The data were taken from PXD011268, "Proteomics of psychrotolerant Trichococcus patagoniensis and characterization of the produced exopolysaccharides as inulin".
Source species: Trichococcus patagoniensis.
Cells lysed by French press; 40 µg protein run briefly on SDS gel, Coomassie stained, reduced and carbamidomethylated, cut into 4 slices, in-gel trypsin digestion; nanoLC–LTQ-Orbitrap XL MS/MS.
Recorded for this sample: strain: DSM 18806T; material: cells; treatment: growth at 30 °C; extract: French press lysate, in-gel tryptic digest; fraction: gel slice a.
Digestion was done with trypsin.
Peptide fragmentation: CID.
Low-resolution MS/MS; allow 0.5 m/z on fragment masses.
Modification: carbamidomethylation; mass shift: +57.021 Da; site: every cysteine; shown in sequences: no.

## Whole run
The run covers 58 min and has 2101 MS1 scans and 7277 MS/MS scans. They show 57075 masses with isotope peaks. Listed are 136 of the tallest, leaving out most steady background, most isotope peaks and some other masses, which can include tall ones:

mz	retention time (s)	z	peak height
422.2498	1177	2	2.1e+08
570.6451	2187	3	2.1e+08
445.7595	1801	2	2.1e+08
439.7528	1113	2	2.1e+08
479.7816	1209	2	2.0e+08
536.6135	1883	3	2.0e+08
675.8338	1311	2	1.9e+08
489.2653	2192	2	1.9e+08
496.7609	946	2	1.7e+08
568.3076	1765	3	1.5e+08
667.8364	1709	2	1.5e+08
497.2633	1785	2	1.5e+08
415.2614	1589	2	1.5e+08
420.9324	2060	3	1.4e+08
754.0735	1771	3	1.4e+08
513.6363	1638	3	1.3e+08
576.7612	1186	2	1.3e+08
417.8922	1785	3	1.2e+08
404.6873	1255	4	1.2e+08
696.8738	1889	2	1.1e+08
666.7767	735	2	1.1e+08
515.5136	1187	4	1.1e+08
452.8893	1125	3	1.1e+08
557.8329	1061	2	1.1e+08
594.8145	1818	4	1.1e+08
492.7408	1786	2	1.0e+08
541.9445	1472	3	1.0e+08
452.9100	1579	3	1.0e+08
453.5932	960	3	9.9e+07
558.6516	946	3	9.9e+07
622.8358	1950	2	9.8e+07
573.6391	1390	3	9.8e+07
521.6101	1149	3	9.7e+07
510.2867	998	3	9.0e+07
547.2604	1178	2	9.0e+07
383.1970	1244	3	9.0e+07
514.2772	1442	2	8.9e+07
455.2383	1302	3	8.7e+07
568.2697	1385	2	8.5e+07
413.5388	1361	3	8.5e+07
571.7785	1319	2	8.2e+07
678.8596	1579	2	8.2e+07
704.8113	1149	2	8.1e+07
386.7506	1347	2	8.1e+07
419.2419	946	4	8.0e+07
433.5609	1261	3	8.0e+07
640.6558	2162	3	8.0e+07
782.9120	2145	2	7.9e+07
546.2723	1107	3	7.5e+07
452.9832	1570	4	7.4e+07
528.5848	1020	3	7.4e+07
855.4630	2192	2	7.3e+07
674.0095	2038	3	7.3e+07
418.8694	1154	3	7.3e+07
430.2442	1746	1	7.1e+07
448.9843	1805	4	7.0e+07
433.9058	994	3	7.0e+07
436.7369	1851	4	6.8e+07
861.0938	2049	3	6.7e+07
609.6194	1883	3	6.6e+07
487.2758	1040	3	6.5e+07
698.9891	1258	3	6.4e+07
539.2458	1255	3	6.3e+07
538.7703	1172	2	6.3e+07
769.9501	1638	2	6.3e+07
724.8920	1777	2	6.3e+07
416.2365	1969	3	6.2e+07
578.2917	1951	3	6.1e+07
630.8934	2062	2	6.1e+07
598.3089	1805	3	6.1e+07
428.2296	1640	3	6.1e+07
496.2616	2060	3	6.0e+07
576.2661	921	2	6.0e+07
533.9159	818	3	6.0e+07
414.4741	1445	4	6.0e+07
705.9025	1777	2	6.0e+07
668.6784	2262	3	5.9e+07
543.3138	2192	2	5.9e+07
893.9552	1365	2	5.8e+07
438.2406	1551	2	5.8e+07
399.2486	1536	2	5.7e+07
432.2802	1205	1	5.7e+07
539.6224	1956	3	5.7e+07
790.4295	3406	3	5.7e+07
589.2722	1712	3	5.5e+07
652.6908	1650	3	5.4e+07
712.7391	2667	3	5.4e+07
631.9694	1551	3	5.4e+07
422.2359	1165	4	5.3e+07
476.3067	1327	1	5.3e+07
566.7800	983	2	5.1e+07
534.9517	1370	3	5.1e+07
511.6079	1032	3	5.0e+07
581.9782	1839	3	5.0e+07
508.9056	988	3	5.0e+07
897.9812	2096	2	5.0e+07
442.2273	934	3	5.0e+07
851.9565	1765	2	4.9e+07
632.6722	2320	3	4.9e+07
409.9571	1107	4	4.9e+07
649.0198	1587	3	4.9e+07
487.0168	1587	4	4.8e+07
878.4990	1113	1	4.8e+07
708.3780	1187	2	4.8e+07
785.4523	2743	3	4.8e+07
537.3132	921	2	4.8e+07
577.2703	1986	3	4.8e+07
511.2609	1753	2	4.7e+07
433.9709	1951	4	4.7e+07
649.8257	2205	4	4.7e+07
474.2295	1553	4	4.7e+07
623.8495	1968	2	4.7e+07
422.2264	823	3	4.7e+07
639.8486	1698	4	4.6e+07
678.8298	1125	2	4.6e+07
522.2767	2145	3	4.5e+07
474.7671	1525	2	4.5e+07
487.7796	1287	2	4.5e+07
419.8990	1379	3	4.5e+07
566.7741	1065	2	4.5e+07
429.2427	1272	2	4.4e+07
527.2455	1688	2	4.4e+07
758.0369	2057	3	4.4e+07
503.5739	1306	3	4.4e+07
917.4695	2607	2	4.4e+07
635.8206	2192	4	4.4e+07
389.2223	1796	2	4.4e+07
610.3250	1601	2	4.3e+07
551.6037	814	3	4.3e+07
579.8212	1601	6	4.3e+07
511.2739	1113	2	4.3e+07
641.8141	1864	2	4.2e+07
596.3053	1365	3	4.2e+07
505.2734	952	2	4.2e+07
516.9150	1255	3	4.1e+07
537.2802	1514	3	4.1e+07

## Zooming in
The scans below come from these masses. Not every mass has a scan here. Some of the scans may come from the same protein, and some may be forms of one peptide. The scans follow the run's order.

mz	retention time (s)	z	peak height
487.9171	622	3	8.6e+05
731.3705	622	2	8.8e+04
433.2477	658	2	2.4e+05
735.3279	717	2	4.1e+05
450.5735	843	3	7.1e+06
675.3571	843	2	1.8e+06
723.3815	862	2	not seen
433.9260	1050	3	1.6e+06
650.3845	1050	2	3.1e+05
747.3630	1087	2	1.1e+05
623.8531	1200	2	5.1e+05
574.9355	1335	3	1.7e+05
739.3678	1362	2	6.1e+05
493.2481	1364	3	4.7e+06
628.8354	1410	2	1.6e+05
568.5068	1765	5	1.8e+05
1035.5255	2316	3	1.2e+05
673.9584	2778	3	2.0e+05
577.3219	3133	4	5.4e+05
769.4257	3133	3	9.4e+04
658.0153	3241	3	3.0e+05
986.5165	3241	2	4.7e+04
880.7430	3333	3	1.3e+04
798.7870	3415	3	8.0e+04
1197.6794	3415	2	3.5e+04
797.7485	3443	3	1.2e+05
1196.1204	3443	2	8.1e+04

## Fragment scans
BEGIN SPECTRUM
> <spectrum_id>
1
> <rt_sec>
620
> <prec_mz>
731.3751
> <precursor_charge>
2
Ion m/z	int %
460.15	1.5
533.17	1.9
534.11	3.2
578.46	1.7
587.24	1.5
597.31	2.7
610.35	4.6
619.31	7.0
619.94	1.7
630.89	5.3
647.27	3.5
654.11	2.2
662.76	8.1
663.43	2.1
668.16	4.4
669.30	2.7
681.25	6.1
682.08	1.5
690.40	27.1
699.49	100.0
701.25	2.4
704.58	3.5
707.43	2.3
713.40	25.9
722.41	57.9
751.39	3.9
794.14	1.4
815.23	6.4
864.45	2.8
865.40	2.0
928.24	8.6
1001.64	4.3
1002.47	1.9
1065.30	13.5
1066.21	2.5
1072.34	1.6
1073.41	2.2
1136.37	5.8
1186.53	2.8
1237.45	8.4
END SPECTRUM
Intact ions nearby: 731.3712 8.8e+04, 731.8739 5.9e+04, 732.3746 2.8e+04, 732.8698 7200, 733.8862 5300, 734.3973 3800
Fragment assignments: 460.15 -> y4 | 597.31 -> y5 | 668.16 -> y6 | 815.23 -> y7 | 928.24 -> y8 | 1065.30 -> y9 | 1136.37 -> y10 | 1237.45 -> y11 | 662.76 -> y12^2 | 534.11 -> b5 | 647.27 -> b6 | 794.14 -> b7 | 1073.41 -> b10 | 1186.53 -> b11 | 722.41 -> precursor-H2O^2 | 1066.21 -> y9 iso1
Assignment: HSTAHLM[+15.9949]AHALTR
How sure: confident, 99%

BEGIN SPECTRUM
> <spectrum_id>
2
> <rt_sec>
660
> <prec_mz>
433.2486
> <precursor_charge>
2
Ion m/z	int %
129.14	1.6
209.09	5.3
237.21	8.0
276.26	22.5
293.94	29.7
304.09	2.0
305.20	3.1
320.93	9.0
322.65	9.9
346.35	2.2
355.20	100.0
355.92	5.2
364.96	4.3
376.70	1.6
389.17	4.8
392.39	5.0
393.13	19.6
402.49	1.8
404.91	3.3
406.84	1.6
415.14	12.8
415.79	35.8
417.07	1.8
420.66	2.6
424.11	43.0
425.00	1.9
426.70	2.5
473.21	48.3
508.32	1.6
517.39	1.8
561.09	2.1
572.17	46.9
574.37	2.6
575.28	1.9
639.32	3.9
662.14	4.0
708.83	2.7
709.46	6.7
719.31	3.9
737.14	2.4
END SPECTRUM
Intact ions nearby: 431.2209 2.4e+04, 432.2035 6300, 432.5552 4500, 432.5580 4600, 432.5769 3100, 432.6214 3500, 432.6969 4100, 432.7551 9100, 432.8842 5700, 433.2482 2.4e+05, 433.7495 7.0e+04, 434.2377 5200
Fragment assignments: 305.20 -> y3 | 473.21 -> y5 | 237.21 -> y5^2 | 572.17 -> y6 | 709.46 -> y7 | 355.20 -> y7^2 | 404.91 -> y8^2 | 293.94 -> b3 | 393.13 -> b4 | 561.09 -> b6 | 662.14 -> b7 | 719.31 -> b8 | 276.26 -> b3-H2O | 322.65 -> b7-H2O^2 | 424.11 -> precursor-H2O^2
Assignment: GVHVPATGK
How sure: confident, 99%

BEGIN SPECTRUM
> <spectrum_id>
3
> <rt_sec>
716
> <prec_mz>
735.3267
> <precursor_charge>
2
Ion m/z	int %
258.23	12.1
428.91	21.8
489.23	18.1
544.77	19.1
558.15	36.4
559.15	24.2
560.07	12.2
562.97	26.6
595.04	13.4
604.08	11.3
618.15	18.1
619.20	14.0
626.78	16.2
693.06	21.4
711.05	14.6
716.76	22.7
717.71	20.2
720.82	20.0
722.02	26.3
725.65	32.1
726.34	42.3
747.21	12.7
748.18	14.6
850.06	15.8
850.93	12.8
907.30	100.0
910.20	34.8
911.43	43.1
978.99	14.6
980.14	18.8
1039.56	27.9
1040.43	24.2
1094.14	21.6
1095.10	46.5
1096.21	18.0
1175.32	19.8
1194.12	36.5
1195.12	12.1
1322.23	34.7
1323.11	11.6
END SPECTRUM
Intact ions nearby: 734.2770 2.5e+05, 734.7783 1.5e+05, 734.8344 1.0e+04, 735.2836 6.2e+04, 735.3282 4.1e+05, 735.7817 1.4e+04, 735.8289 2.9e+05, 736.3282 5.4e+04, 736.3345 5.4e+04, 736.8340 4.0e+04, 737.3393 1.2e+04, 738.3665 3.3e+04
Fragment assignments: 907.30 -> y8 | 726.34 -> precursor-H2O^2
Assignment: VYNSVSENEDASR
How sure: tentative, 60%

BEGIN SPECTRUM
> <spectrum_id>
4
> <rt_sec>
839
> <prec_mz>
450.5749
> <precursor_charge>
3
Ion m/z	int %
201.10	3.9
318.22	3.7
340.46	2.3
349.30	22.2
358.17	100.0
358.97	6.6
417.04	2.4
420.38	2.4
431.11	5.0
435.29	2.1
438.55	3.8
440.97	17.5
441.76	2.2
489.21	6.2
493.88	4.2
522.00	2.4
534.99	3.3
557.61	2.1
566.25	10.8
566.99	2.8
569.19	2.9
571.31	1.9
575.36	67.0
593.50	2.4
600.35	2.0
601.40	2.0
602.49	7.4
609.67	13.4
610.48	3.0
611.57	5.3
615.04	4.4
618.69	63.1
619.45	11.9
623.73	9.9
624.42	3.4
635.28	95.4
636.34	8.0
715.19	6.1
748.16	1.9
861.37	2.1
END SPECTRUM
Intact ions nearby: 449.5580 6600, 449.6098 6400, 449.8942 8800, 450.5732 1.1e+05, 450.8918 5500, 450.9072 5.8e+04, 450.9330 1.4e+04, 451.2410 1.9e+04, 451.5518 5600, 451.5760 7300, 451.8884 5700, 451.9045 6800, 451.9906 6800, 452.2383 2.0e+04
Fragment assignments: 489.21 -> y4 | 358.17 -> y6^2 | 493.88 -> y8^2 | 575.36 -> y9^2 | 618.69 -> y10^2 | 201.10 -> b2 | 635.28 -> b5 | 318.22 -> b5^2 | 861.37 -> b7 | 431.11 -> b7^2 | 602.49 -> b10^2 | 600.35 -> y5-H2O | 349.30 -> y6-H2O^2 | 566.25 -> y9-H2O^2 | 609.67 -> y10-H2O^2 | 636.34 -> b5 iso1
Assignment: LSYRDPEDKVK
How sure: confident, 99%

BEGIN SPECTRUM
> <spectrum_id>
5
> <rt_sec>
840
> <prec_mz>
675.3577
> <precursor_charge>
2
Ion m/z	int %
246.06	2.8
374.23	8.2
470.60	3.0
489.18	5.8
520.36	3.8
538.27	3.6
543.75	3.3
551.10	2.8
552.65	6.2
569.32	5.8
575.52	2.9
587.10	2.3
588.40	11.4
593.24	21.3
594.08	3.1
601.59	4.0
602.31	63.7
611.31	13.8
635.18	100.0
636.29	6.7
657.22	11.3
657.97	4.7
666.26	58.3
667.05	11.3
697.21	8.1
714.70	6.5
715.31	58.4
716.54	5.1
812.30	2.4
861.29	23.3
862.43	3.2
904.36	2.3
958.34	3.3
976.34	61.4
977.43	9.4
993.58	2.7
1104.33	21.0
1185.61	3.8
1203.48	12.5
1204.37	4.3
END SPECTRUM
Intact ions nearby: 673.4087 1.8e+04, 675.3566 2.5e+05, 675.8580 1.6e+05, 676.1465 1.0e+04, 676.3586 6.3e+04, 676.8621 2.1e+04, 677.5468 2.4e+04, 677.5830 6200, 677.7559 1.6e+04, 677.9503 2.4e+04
Same neutral mass as scan 4, in a different charge state and at about the same time. The peaks in common include that scan's b5, b7, b10^2 and y4.
Fragment assignments: 246.06 -> y2 | 374.23 -> y3 | 489.18 -> y4 | 715.31 -> y6 | 520.36 -> b4 | 635.18 -> b5 | 861.29 -> b7 | 976.34 -> b8 | 1104.33 -> b9 | 552.65 -> b9^2 | 1203.48 -> b10 | 602.31 -> b10^2 | 697.21 -> y6-H2O | 812.30 -> y7-H2O | 958.34 -> b8-H2O | 1185.61 -> b10-H2O | 593.24 -> b10-H2O^2 | 666.26 -> precursor-H2O^2 | 636.29 -> b5 iso1 | 862.43 -> b7 iso1 | 977.43 -> b8 iso1 | 1204.37 -> b10 iso1
Assignment: LSYRDPEDKVK
How sure: confident, 98%

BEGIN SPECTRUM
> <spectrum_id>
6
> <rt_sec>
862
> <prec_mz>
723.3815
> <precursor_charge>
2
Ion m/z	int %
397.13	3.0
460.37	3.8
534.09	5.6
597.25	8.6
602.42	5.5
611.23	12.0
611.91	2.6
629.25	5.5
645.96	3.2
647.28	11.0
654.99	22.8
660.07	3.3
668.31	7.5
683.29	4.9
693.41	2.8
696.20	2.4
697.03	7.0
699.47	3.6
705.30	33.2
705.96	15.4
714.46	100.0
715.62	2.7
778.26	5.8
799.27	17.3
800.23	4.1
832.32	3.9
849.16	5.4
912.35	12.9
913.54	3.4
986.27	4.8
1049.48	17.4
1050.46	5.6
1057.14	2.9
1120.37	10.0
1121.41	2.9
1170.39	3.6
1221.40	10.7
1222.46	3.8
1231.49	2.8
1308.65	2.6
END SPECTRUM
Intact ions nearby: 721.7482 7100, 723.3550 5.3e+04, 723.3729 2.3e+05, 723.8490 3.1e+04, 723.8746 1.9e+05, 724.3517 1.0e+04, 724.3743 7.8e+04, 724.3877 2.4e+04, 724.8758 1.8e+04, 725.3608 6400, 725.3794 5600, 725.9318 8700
Against scan 1, this peptide measures about 15.99 Da lighter. Shared peaks include scan 1's b5, b6, y4, y5 and y6. Moved by the same mass: that scan's b7 to 778.26, b11 to 1170.39, y7 to 799.27, y8 to 912.35, y9 to 1049.48.
Fragment assignments: 460.37 -> y4 | 597.25 -> y5 | 668.31 -> y6 | 799.27 -> y7 | 912.35 -> y8 | 1049.48 -> y9 | 1120.37 -> y10 | 1221.40 -> y11 | 611.23 -> y11^2 | 1308.65 -> y12 | 654.99 -> y12^2 | 397.13 -> b4 | 534.09 -> b5 | 647.28 -> b6 | 778.26 -> b7 | 849.16 -> b8 | 986.27 -> b9 | 1170.39 -> b11 | 629.25 -> b6-H2O | 714.46 -> precursor-H2O^2 | 800.23 -> y7 iso1 | 913.54 -> y8 iso1 | 1050.46 -> y9 iso1 | 1121.41 -> y10 iso1 | 1222.46 -> y11 iso1
Assignment: HSTAHLMAHALTR
How sure: confident, 99%

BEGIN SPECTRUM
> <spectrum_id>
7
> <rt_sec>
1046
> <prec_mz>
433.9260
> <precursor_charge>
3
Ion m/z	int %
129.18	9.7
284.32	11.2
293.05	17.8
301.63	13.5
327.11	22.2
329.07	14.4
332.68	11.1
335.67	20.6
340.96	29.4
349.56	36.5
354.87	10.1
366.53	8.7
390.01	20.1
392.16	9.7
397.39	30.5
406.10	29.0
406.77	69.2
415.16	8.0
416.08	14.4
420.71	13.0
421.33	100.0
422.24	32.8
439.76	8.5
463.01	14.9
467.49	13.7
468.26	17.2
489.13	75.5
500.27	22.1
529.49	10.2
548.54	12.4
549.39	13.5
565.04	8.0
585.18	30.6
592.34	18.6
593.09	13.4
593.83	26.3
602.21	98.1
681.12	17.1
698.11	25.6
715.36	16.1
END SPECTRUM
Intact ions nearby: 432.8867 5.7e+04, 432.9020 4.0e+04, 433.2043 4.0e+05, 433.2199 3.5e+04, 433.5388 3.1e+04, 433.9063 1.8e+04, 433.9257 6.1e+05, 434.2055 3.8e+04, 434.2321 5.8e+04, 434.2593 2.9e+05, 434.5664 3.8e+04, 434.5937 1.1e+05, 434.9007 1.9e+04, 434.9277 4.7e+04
Fragment assignments: 390.01 -> y3 | 489.13 -> y4 | 602.21 -> y5 | 301.63 -> y5^2 | 715.36 -> y6 | 593.83 -> y10^2 | 329.07 -> b3 | 585.18 -> b5 | 349.56 -> b6^2 | 406.10 -> b7^2
Assignment: IKSQQLLVNEK
How sure: confident, 99%

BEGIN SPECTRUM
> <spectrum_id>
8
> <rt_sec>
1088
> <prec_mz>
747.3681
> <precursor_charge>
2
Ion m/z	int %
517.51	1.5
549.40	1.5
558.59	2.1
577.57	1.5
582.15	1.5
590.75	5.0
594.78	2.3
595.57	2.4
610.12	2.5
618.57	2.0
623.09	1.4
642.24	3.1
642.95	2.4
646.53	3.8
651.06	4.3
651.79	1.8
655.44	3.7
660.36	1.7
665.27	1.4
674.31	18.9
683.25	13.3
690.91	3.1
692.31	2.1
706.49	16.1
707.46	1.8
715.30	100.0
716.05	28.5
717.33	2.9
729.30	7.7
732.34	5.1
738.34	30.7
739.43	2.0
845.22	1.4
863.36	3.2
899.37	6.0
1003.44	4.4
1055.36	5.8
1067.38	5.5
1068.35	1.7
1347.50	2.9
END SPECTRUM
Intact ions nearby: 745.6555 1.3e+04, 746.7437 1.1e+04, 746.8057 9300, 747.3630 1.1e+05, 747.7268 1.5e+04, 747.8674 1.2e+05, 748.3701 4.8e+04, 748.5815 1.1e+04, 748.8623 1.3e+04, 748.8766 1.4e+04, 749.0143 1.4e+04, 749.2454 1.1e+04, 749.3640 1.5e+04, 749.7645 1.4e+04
Fragment assignments: 732.34 -> y5 | 863.36 -> y6 | 1067.38 -> y8 | 590.75 -> y9^2 | 655.44 -> y10^2 | 690.91 -> y11^2 | 899.37 -> b8 | 1055.36 -> b9 | 1347.50 -> b11 | 674.31 -> b11^2 | 715.30 -> y5-NH3 | 738.34 -> precursor-H2O^2 | 1068.35 -> y8 iso1
Assignment: IAELGM[+15.9949]MHRYEK
How sure: fairly confident, 90%
Other contenders: IAELGMM[+15.9949]HRYEK (doubtful, 5%)
Localization is not certain.

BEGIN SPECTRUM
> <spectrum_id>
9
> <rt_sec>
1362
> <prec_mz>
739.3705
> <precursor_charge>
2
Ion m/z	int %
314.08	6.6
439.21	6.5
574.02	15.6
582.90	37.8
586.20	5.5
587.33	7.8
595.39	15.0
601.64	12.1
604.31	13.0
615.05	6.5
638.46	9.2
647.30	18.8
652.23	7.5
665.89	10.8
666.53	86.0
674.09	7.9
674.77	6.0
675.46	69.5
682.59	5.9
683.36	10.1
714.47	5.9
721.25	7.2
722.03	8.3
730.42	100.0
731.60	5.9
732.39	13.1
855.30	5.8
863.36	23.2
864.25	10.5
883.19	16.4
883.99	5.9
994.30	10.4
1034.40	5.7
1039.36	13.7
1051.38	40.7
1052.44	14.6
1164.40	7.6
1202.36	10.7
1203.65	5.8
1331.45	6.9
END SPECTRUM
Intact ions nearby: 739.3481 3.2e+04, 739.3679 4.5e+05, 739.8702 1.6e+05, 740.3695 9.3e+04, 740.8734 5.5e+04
Against scan 8, the neutral mass is about 16.00 Da lighter. The peaks in common include that scan's y5 and y6. Shifted by that mass, divided by the ion's charge: that scan's b8 to 883.19, b9 to 1039.36, b11 to 1331.45, b11^2 to 666.53, y8 to 1051.38.
Fragment assignments: 439.21 -> y3 | 595.39 -> y4 | 732.39 -> y5 | 863.36 -> y6 | 994.30 -> y7 | 1051.38 -> y8 | 1164.40 -> y9 | 582.90 -> y9^2 | 647.30 -> y10^2 | 682.59 -> y11^2 | 314.08 -> b3 | 615.05 -> b6 | 883.19 -> b8 | 1039.36 -> b9 | 1202.36 -> b10 | 601.64 -> b10^2 | 1331.45 -> b11 | 666.53 -> b11^2 | 1034.40 -> y8-NH3 | 638.46 -> y10-H2O^2 | 587.33 -> a6 | 855.30 -> a8 | 730.42 -> precursor-H2O^2 | 864.25 -> y6 iso1 | 1052.44 -> y8 iso1
Assignment: IAELGMMHRYEK
How sure: confident, 99%

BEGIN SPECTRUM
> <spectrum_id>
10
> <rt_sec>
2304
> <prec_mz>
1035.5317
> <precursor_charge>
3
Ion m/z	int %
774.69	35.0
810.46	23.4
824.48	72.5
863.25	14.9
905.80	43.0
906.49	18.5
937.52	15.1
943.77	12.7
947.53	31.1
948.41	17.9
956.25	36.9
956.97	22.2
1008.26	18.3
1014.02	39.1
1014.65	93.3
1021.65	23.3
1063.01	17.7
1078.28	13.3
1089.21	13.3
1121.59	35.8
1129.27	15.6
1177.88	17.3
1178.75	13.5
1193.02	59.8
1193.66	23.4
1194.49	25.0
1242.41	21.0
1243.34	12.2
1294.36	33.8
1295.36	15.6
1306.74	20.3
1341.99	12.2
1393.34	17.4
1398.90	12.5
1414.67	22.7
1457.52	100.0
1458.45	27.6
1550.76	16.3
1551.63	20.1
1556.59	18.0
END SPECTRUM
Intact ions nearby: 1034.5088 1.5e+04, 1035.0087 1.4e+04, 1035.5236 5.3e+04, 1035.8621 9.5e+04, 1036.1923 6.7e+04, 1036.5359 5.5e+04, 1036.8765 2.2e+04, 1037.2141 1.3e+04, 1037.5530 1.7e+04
Fragment assignments: 1193.66 -> y10 | 1294.36 -> y11 | 1457.52 -> y12 | 1556.59 -> y13 | 1021.65 -> y17^2 | 1121.59 -> y19^2 | 1177.88 -> y20^2 | 1242.41 -> y21^2 | 1306.74 -> y22^2 | 1414.67 -> y24^2 | 863.25 -> b7 | 774.69 -> b13^2 | 824.48 -> b14^2 | 905.80 -> b15^2 | 956.25 -> b16^2 | 1341.99 -> b23^2 | 947.53 -> b16-H2O^2 | 1078.28 -> y18^2 or y9-H2O | 1295.36 -> y11 iso1 | 1458.45 -> y12 iso1
Assignment: YITDKEISLGYQHVYTPIM[+15.9949]ANVELYK
How sure: fairly confident, 90%

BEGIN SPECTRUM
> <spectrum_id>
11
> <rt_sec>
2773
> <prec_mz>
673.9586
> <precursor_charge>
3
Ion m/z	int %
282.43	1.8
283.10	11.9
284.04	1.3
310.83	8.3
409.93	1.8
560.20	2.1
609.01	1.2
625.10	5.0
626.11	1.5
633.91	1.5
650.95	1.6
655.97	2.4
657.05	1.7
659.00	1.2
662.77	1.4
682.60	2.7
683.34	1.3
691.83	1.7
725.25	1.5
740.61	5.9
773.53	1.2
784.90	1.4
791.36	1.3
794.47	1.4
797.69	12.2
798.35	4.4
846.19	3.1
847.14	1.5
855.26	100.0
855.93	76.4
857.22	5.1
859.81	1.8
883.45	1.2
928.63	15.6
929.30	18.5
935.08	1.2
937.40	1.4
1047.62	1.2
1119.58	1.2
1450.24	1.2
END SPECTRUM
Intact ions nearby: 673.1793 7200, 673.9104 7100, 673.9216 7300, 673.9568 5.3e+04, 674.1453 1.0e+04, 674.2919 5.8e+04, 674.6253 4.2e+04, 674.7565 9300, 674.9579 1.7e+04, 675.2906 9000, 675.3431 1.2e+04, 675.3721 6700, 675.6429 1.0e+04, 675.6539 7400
Fragment assignments: 560.20 -> y9^2 | 625.10 -> y10^2 | 682.60 -> y11^2 | 740.61 -> y12^2 | 797.69 -> y13^2 | 855.26 -> y14^2 | 929.30 -> y15^2 | 655.97 -> b5 | 846.19 -> y14-H2O^2 | 283.10 -> a2
Assignment: YFDDDDMWNRAEAMLK
How sure: confident, 99%

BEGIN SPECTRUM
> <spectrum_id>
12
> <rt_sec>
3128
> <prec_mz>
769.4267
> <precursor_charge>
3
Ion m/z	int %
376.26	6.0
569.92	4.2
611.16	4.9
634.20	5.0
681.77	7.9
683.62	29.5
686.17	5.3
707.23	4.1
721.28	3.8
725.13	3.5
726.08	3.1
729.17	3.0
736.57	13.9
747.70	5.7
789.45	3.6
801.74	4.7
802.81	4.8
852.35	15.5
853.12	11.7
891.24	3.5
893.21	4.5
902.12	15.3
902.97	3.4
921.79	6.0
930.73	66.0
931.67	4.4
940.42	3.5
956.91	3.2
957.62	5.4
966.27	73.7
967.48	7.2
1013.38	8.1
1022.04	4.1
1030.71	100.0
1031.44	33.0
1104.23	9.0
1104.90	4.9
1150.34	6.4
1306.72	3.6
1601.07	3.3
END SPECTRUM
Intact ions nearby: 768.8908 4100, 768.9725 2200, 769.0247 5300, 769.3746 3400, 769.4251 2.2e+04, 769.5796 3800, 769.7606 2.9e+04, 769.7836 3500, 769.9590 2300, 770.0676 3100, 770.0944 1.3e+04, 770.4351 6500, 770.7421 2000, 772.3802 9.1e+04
Fragment assignments: 852.35 -> y16^2 | 902.12 -> y17^2 | 930.73 -> y18^2 | 966.27 -> y19^2 | 1030.71 -> y20^2 | 1104.23 -> y21^2 | 736.57 -> y21^3 | 376.26 -> b3 | 893.21 -> y17-H2O^2
Assignment: VFEAGVTVEEVAKSISNSLAKK
How sure: fairly confident, 90%

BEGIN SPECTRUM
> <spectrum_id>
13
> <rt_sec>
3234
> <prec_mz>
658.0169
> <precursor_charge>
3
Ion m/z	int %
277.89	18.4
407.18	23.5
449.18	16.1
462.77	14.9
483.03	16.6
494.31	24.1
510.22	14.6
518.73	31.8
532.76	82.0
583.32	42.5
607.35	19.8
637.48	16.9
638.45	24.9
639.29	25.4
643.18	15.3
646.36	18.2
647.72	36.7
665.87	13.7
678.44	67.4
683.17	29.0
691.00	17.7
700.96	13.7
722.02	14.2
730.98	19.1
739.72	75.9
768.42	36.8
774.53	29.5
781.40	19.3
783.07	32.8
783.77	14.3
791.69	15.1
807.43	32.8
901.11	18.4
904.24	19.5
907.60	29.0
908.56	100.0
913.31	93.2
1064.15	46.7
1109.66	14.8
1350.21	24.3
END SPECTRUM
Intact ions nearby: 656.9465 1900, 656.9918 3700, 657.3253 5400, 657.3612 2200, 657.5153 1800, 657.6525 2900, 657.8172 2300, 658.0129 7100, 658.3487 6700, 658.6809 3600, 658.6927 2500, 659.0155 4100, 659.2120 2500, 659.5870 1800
Fragment assignments: 407.18 -> y3 | 494.31 -> y4 | 607.35 -> y5 | 678.44 -> y6 | 807.43 -> y7 | 908.56 -> y8 | 483.03 -> b8^2 | 532.76 -> b9^2 | 583.32 -> b10^2 | 647.72 -> b11^2 | 683.17 -> b12^2 | 739.72 -> b13^2 | 783.07 -> b14^2 | 913.31 -> b16^2 | 730.98 -> b13-H2O^2 | 774.53 -> b14-H2O^2 | 639.29 -> b11-NH3^2 or b11-H2O^2
Assignment: KTESYLENVTEALSFLK
How sure: confident, 99%

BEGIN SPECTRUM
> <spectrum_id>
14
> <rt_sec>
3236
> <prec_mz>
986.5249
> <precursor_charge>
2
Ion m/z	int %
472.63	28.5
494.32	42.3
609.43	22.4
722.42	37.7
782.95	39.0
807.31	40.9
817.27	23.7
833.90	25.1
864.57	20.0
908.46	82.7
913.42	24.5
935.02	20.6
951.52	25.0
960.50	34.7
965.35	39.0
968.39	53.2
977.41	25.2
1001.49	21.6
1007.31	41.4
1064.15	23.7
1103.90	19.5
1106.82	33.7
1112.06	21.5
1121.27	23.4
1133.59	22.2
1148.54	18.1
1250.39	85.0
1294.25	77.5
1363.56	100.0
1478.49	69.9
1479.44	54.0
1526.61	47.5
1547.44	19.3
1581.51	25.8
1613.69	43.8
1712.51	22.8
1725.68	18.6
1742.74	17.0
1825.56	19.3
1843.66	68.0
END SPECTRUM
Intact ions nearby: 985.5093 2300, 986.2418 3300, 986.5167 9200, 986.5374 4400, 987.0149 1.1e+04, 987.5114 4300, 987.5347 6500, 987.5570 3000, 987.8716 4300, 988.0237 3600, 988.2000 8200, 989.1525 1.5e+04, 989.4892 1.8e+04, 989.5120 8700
The same neutral mass as scan 13, at another charge and at about the same time. Shared peaks include scan 13's y4, y7 and y8.
Fragment assignments: 494.32 -> y4 | 807.31 -> y7 | 908.46 -> y8 | 1007.31 -> y9 | 1121.27 -> y10 | 1250.39 -> y11 | 1363.56 -> y12 | 1526.61 -> y13 | 1613.69 -> y14 | 1742.74 -> y15 | 1843.66 -> y16 | 722.42 -> b6 | 965.35 -> b8 | 1064.15 -> b9 | 1294.25 -> b11 | 1478.49 -> b13 | 1712.51 -> b15 | 1825.56 -> b16 | 1725.68 -> y15-NH3 | 1148.54 -> b10-NH3 | 1547.44 -> b14-H2O | 913.42 -> b16^2 or y16-H2O^2 | 977.41 -> precursor-H2O^2 | 1479.44 -> b13 iso1
Assignment: KTESYLENVTEALSFLK
How sure: confident, 99%

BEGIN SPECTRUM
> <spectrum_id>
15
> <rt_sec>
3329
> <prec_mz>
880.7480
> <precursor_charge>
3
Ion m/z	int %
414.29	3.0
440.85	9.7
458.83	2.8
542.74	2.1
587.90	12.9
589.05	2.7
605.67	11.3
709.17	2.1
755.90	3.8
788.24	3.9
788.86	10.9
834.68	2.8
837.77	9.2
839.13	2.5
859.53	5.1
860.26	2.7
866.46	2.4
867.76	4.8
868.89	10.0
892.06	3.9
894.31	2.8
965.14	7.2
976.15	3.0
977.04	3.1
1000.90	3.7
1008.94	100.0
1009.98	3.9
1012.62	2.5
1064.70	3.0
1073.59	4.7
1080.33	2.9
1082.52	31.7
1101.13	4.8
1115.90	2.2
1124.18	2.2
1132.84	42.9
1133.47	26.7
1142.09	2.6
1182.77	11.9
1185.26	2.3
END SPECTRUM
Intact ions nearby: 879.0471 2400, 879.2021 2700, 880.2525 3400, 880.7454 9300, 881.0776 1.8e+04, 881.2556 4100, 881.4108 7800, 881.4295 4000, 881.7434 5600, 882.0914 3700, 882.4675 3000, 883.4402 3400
Fragment assignments: 834.68 -> y14^2 | 892.06 -> y15^2 | 1008.94 -> y17^2 | 1082.52 -> y18^2 | 1132.84 -> y19^2 | 1182.77 -> y20^2 | 788.86 -> y20^3 | 837.77 -> y21^3
Assignment: EM[+15.9949]VTFSM[+15.9949]DDFLAEVQSEIKNFK
How sure: fairly confident, 90%

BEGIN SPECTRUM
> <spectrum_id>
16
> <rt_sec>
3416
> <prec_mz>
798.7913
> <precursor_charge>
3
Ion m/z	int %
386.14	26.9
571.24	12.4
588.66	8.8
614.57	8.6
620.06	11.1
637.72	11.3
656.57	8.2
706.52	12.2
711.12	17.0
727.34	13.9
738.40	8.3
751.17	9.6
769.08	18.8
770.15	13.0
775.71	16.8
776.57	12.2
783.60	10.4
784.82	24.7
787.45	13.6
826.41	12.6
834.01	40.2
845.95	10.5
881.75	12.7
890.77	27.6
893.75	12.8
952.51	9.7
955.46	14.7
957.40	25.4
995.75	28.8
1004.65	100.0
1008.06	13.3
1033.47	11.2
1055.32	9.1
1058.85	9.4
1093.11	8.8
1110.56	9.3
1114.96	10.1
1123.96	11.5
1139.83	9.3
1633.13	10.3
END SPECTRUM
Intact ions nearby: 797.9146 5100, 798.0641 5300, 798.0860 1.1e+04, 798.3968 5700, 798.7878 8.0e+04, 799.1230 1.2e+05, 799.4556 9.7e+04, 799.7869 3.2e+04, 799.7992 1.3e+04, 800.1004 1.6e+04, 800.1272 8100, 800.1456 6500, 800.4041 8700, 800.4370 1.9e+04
Fragment assignments: 386.14 -> y4 | 727.34 -> y7 | 826.41 -> y8 | 955.46 -> y9 | 784.82 -> b14^2 | 834.01 -> b15^2 | 1004.65 -> b18^2
Assignment: EQLLTAIQTLQSLEVIDLPAAK
How sure: fairly confident, 90%

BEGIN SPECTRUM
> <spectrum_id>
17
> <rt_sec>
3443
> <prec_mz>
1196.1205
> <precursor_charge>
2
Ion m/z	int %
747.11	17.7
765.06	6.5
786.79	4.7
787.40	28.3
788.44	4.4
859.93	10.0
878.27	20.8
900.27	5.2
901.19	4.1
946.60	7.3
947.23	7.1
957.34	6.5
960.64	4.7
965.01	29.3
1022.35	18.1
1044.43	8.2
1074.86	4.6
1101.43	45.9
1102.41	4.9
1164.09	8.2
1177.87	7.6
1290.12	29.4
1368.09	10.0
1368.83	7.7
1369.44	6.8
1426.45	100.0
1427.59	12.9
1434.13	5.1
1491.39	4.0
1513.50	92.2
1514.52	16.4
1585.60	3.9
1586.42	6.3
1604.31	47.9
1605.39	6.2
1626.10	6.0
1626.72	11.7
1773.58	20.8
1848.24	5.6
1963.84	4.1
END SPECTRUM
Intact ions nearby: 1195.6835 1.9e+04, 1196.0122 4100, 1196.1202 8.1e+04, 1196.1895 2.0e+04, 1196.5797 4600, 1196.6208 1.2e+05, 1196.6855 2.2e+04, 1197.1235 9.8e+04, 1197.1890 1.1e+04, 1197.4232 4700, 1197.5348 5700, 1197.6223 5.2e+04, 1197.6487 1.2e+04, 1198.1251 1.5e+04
Fragment assignments: 787.40 -> y6 | 900.27 -> y7 | 957.34 -> y8 | 1044.43 -> y9 | 1101.43 -> y10 | 1426.45 -> y13 | 1513.50 -> y14 | 1626.72 -> y15 | 1773.58 -> y16 | 960.64 -> y17^2 | 1074.86 -> y19^2 | 765.06 -> b6 | 878.27 -> b7 | 965.01 -> b8 | 1491.39 -> b14 | 1604.31 -> b15 | 747.11 -> b6-H2O | 947.23 -> b8-H2O | 1586.42 -> b15-H2O | 788.44 -> y6 iso1 | 1102.41 -> y10 iso1 | 1427.59 -> y13 iso1 | 1514.52 -> y14 iso1 | 1605.39 -> b15 iso1
Assignment: ELDLFM[+15.9949]ISPEVGSGLPFWLPK
How sure: confident, 99%

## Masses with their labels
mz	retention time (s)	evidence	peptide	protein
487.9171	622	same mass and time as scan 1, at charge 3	HSTAHLM[+15.9949]AHALTR	thrS
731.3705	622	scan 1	HSTAHLM[+15.9949]AHALTR	thrS
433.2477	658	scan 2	GVHVPATGK	thrS
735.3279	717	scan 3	VYNSVSENEDASR (uncertain)	Serine protease Do (A0A2T5IEH5), if the peptide is right
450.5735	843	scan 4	LSYRDPEDKVK	thrS
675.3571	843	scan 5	LSYRDPEDKVK	thrS
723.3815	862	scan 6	HSTAHLMAHALTR	thrS
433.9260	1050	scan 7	IKSQQLLVNEK	V/A-type H+-transporting ATPase subunit I (A0A2T5IRF8)
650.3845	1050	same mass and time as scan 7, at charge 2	IKSQQLLVNEK	V/A-type H+-transporting ATPase subunit I (A0A2T5IRF8)
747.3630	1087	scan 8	IAELGM[+15.9949]MHRYEK (site uncertain)	thrS
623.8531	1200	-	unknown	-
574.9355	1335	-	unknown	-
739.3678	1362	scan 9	IAELGMMHRYEK	thrS
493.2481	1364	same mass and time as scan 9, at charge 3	IAELGMMHRYEK	thrS
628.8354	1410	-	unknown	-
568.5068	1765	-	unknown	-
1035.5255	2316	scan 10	YITDKEISLGYQHVYTPIM[+15.9949]ANVELYK	thrS
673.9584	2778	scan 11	YFDDDDMWNRAEAMLK	thrS
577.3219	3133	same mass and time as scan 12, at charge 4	VFEAGVTVEEVAKSISNSLAKK	thrS
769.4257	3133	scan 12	VFEAGVTVEEVAKSISNSLAKK	thrS
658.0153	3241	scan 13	KTESYLENVTEALSFLK	V/A-type H+-transporting ATPase subunit I (A0A2T5IRF8)
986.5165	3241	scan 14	KTESYLENVTEALSFLK	V/A-type H+-transporting ATPase subunit I (A0A2T5IRF8)
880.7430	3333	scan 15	EM[+15.9949]VTFSM[+15.9949]DDFLAEVQSEIKNFK	thrS
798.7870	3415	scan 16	EQLLTAIQTLQSLEVIDLPAAK	V/A-type H+-transporting ATPase subunit I (A0A2T5IRF8)
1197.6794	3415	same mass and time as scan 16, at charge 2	EQLLTAIQTLQSLEVIDLPAAK	V/A-type H+-transporting ATPase subunit I (A0A2T5IRF8)
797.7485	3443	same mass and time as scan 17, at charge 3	ELDLFM[+15.9949]ISPEVGSGLPFWLPK	thrS
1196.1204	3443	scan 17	ELDLFM[+15.9949]ISPEVGSGLPFWLPK	thrS

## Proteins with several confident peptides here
- Scans 1, 2, 4, 5, 6, 8, 9, 10, 11, 12, 15 and 17: 9 peptides of Threonine--tRNA ligase (thrS, A0A2T5IQX5). These scans cover residues 15-36, 75-87, 183-191, 249-269, 280-305, 357-368, 422-448 and 623-644 of its 644 residues.
- Scans 7, 13, 14 and 16: 3 peptides of V/A-type H+-transporting ATPase subunit I (C8U37_101249, A0A2T5IRF8). These scans cover residues 19-40, 60-76 and 279-289 of its 654 residues.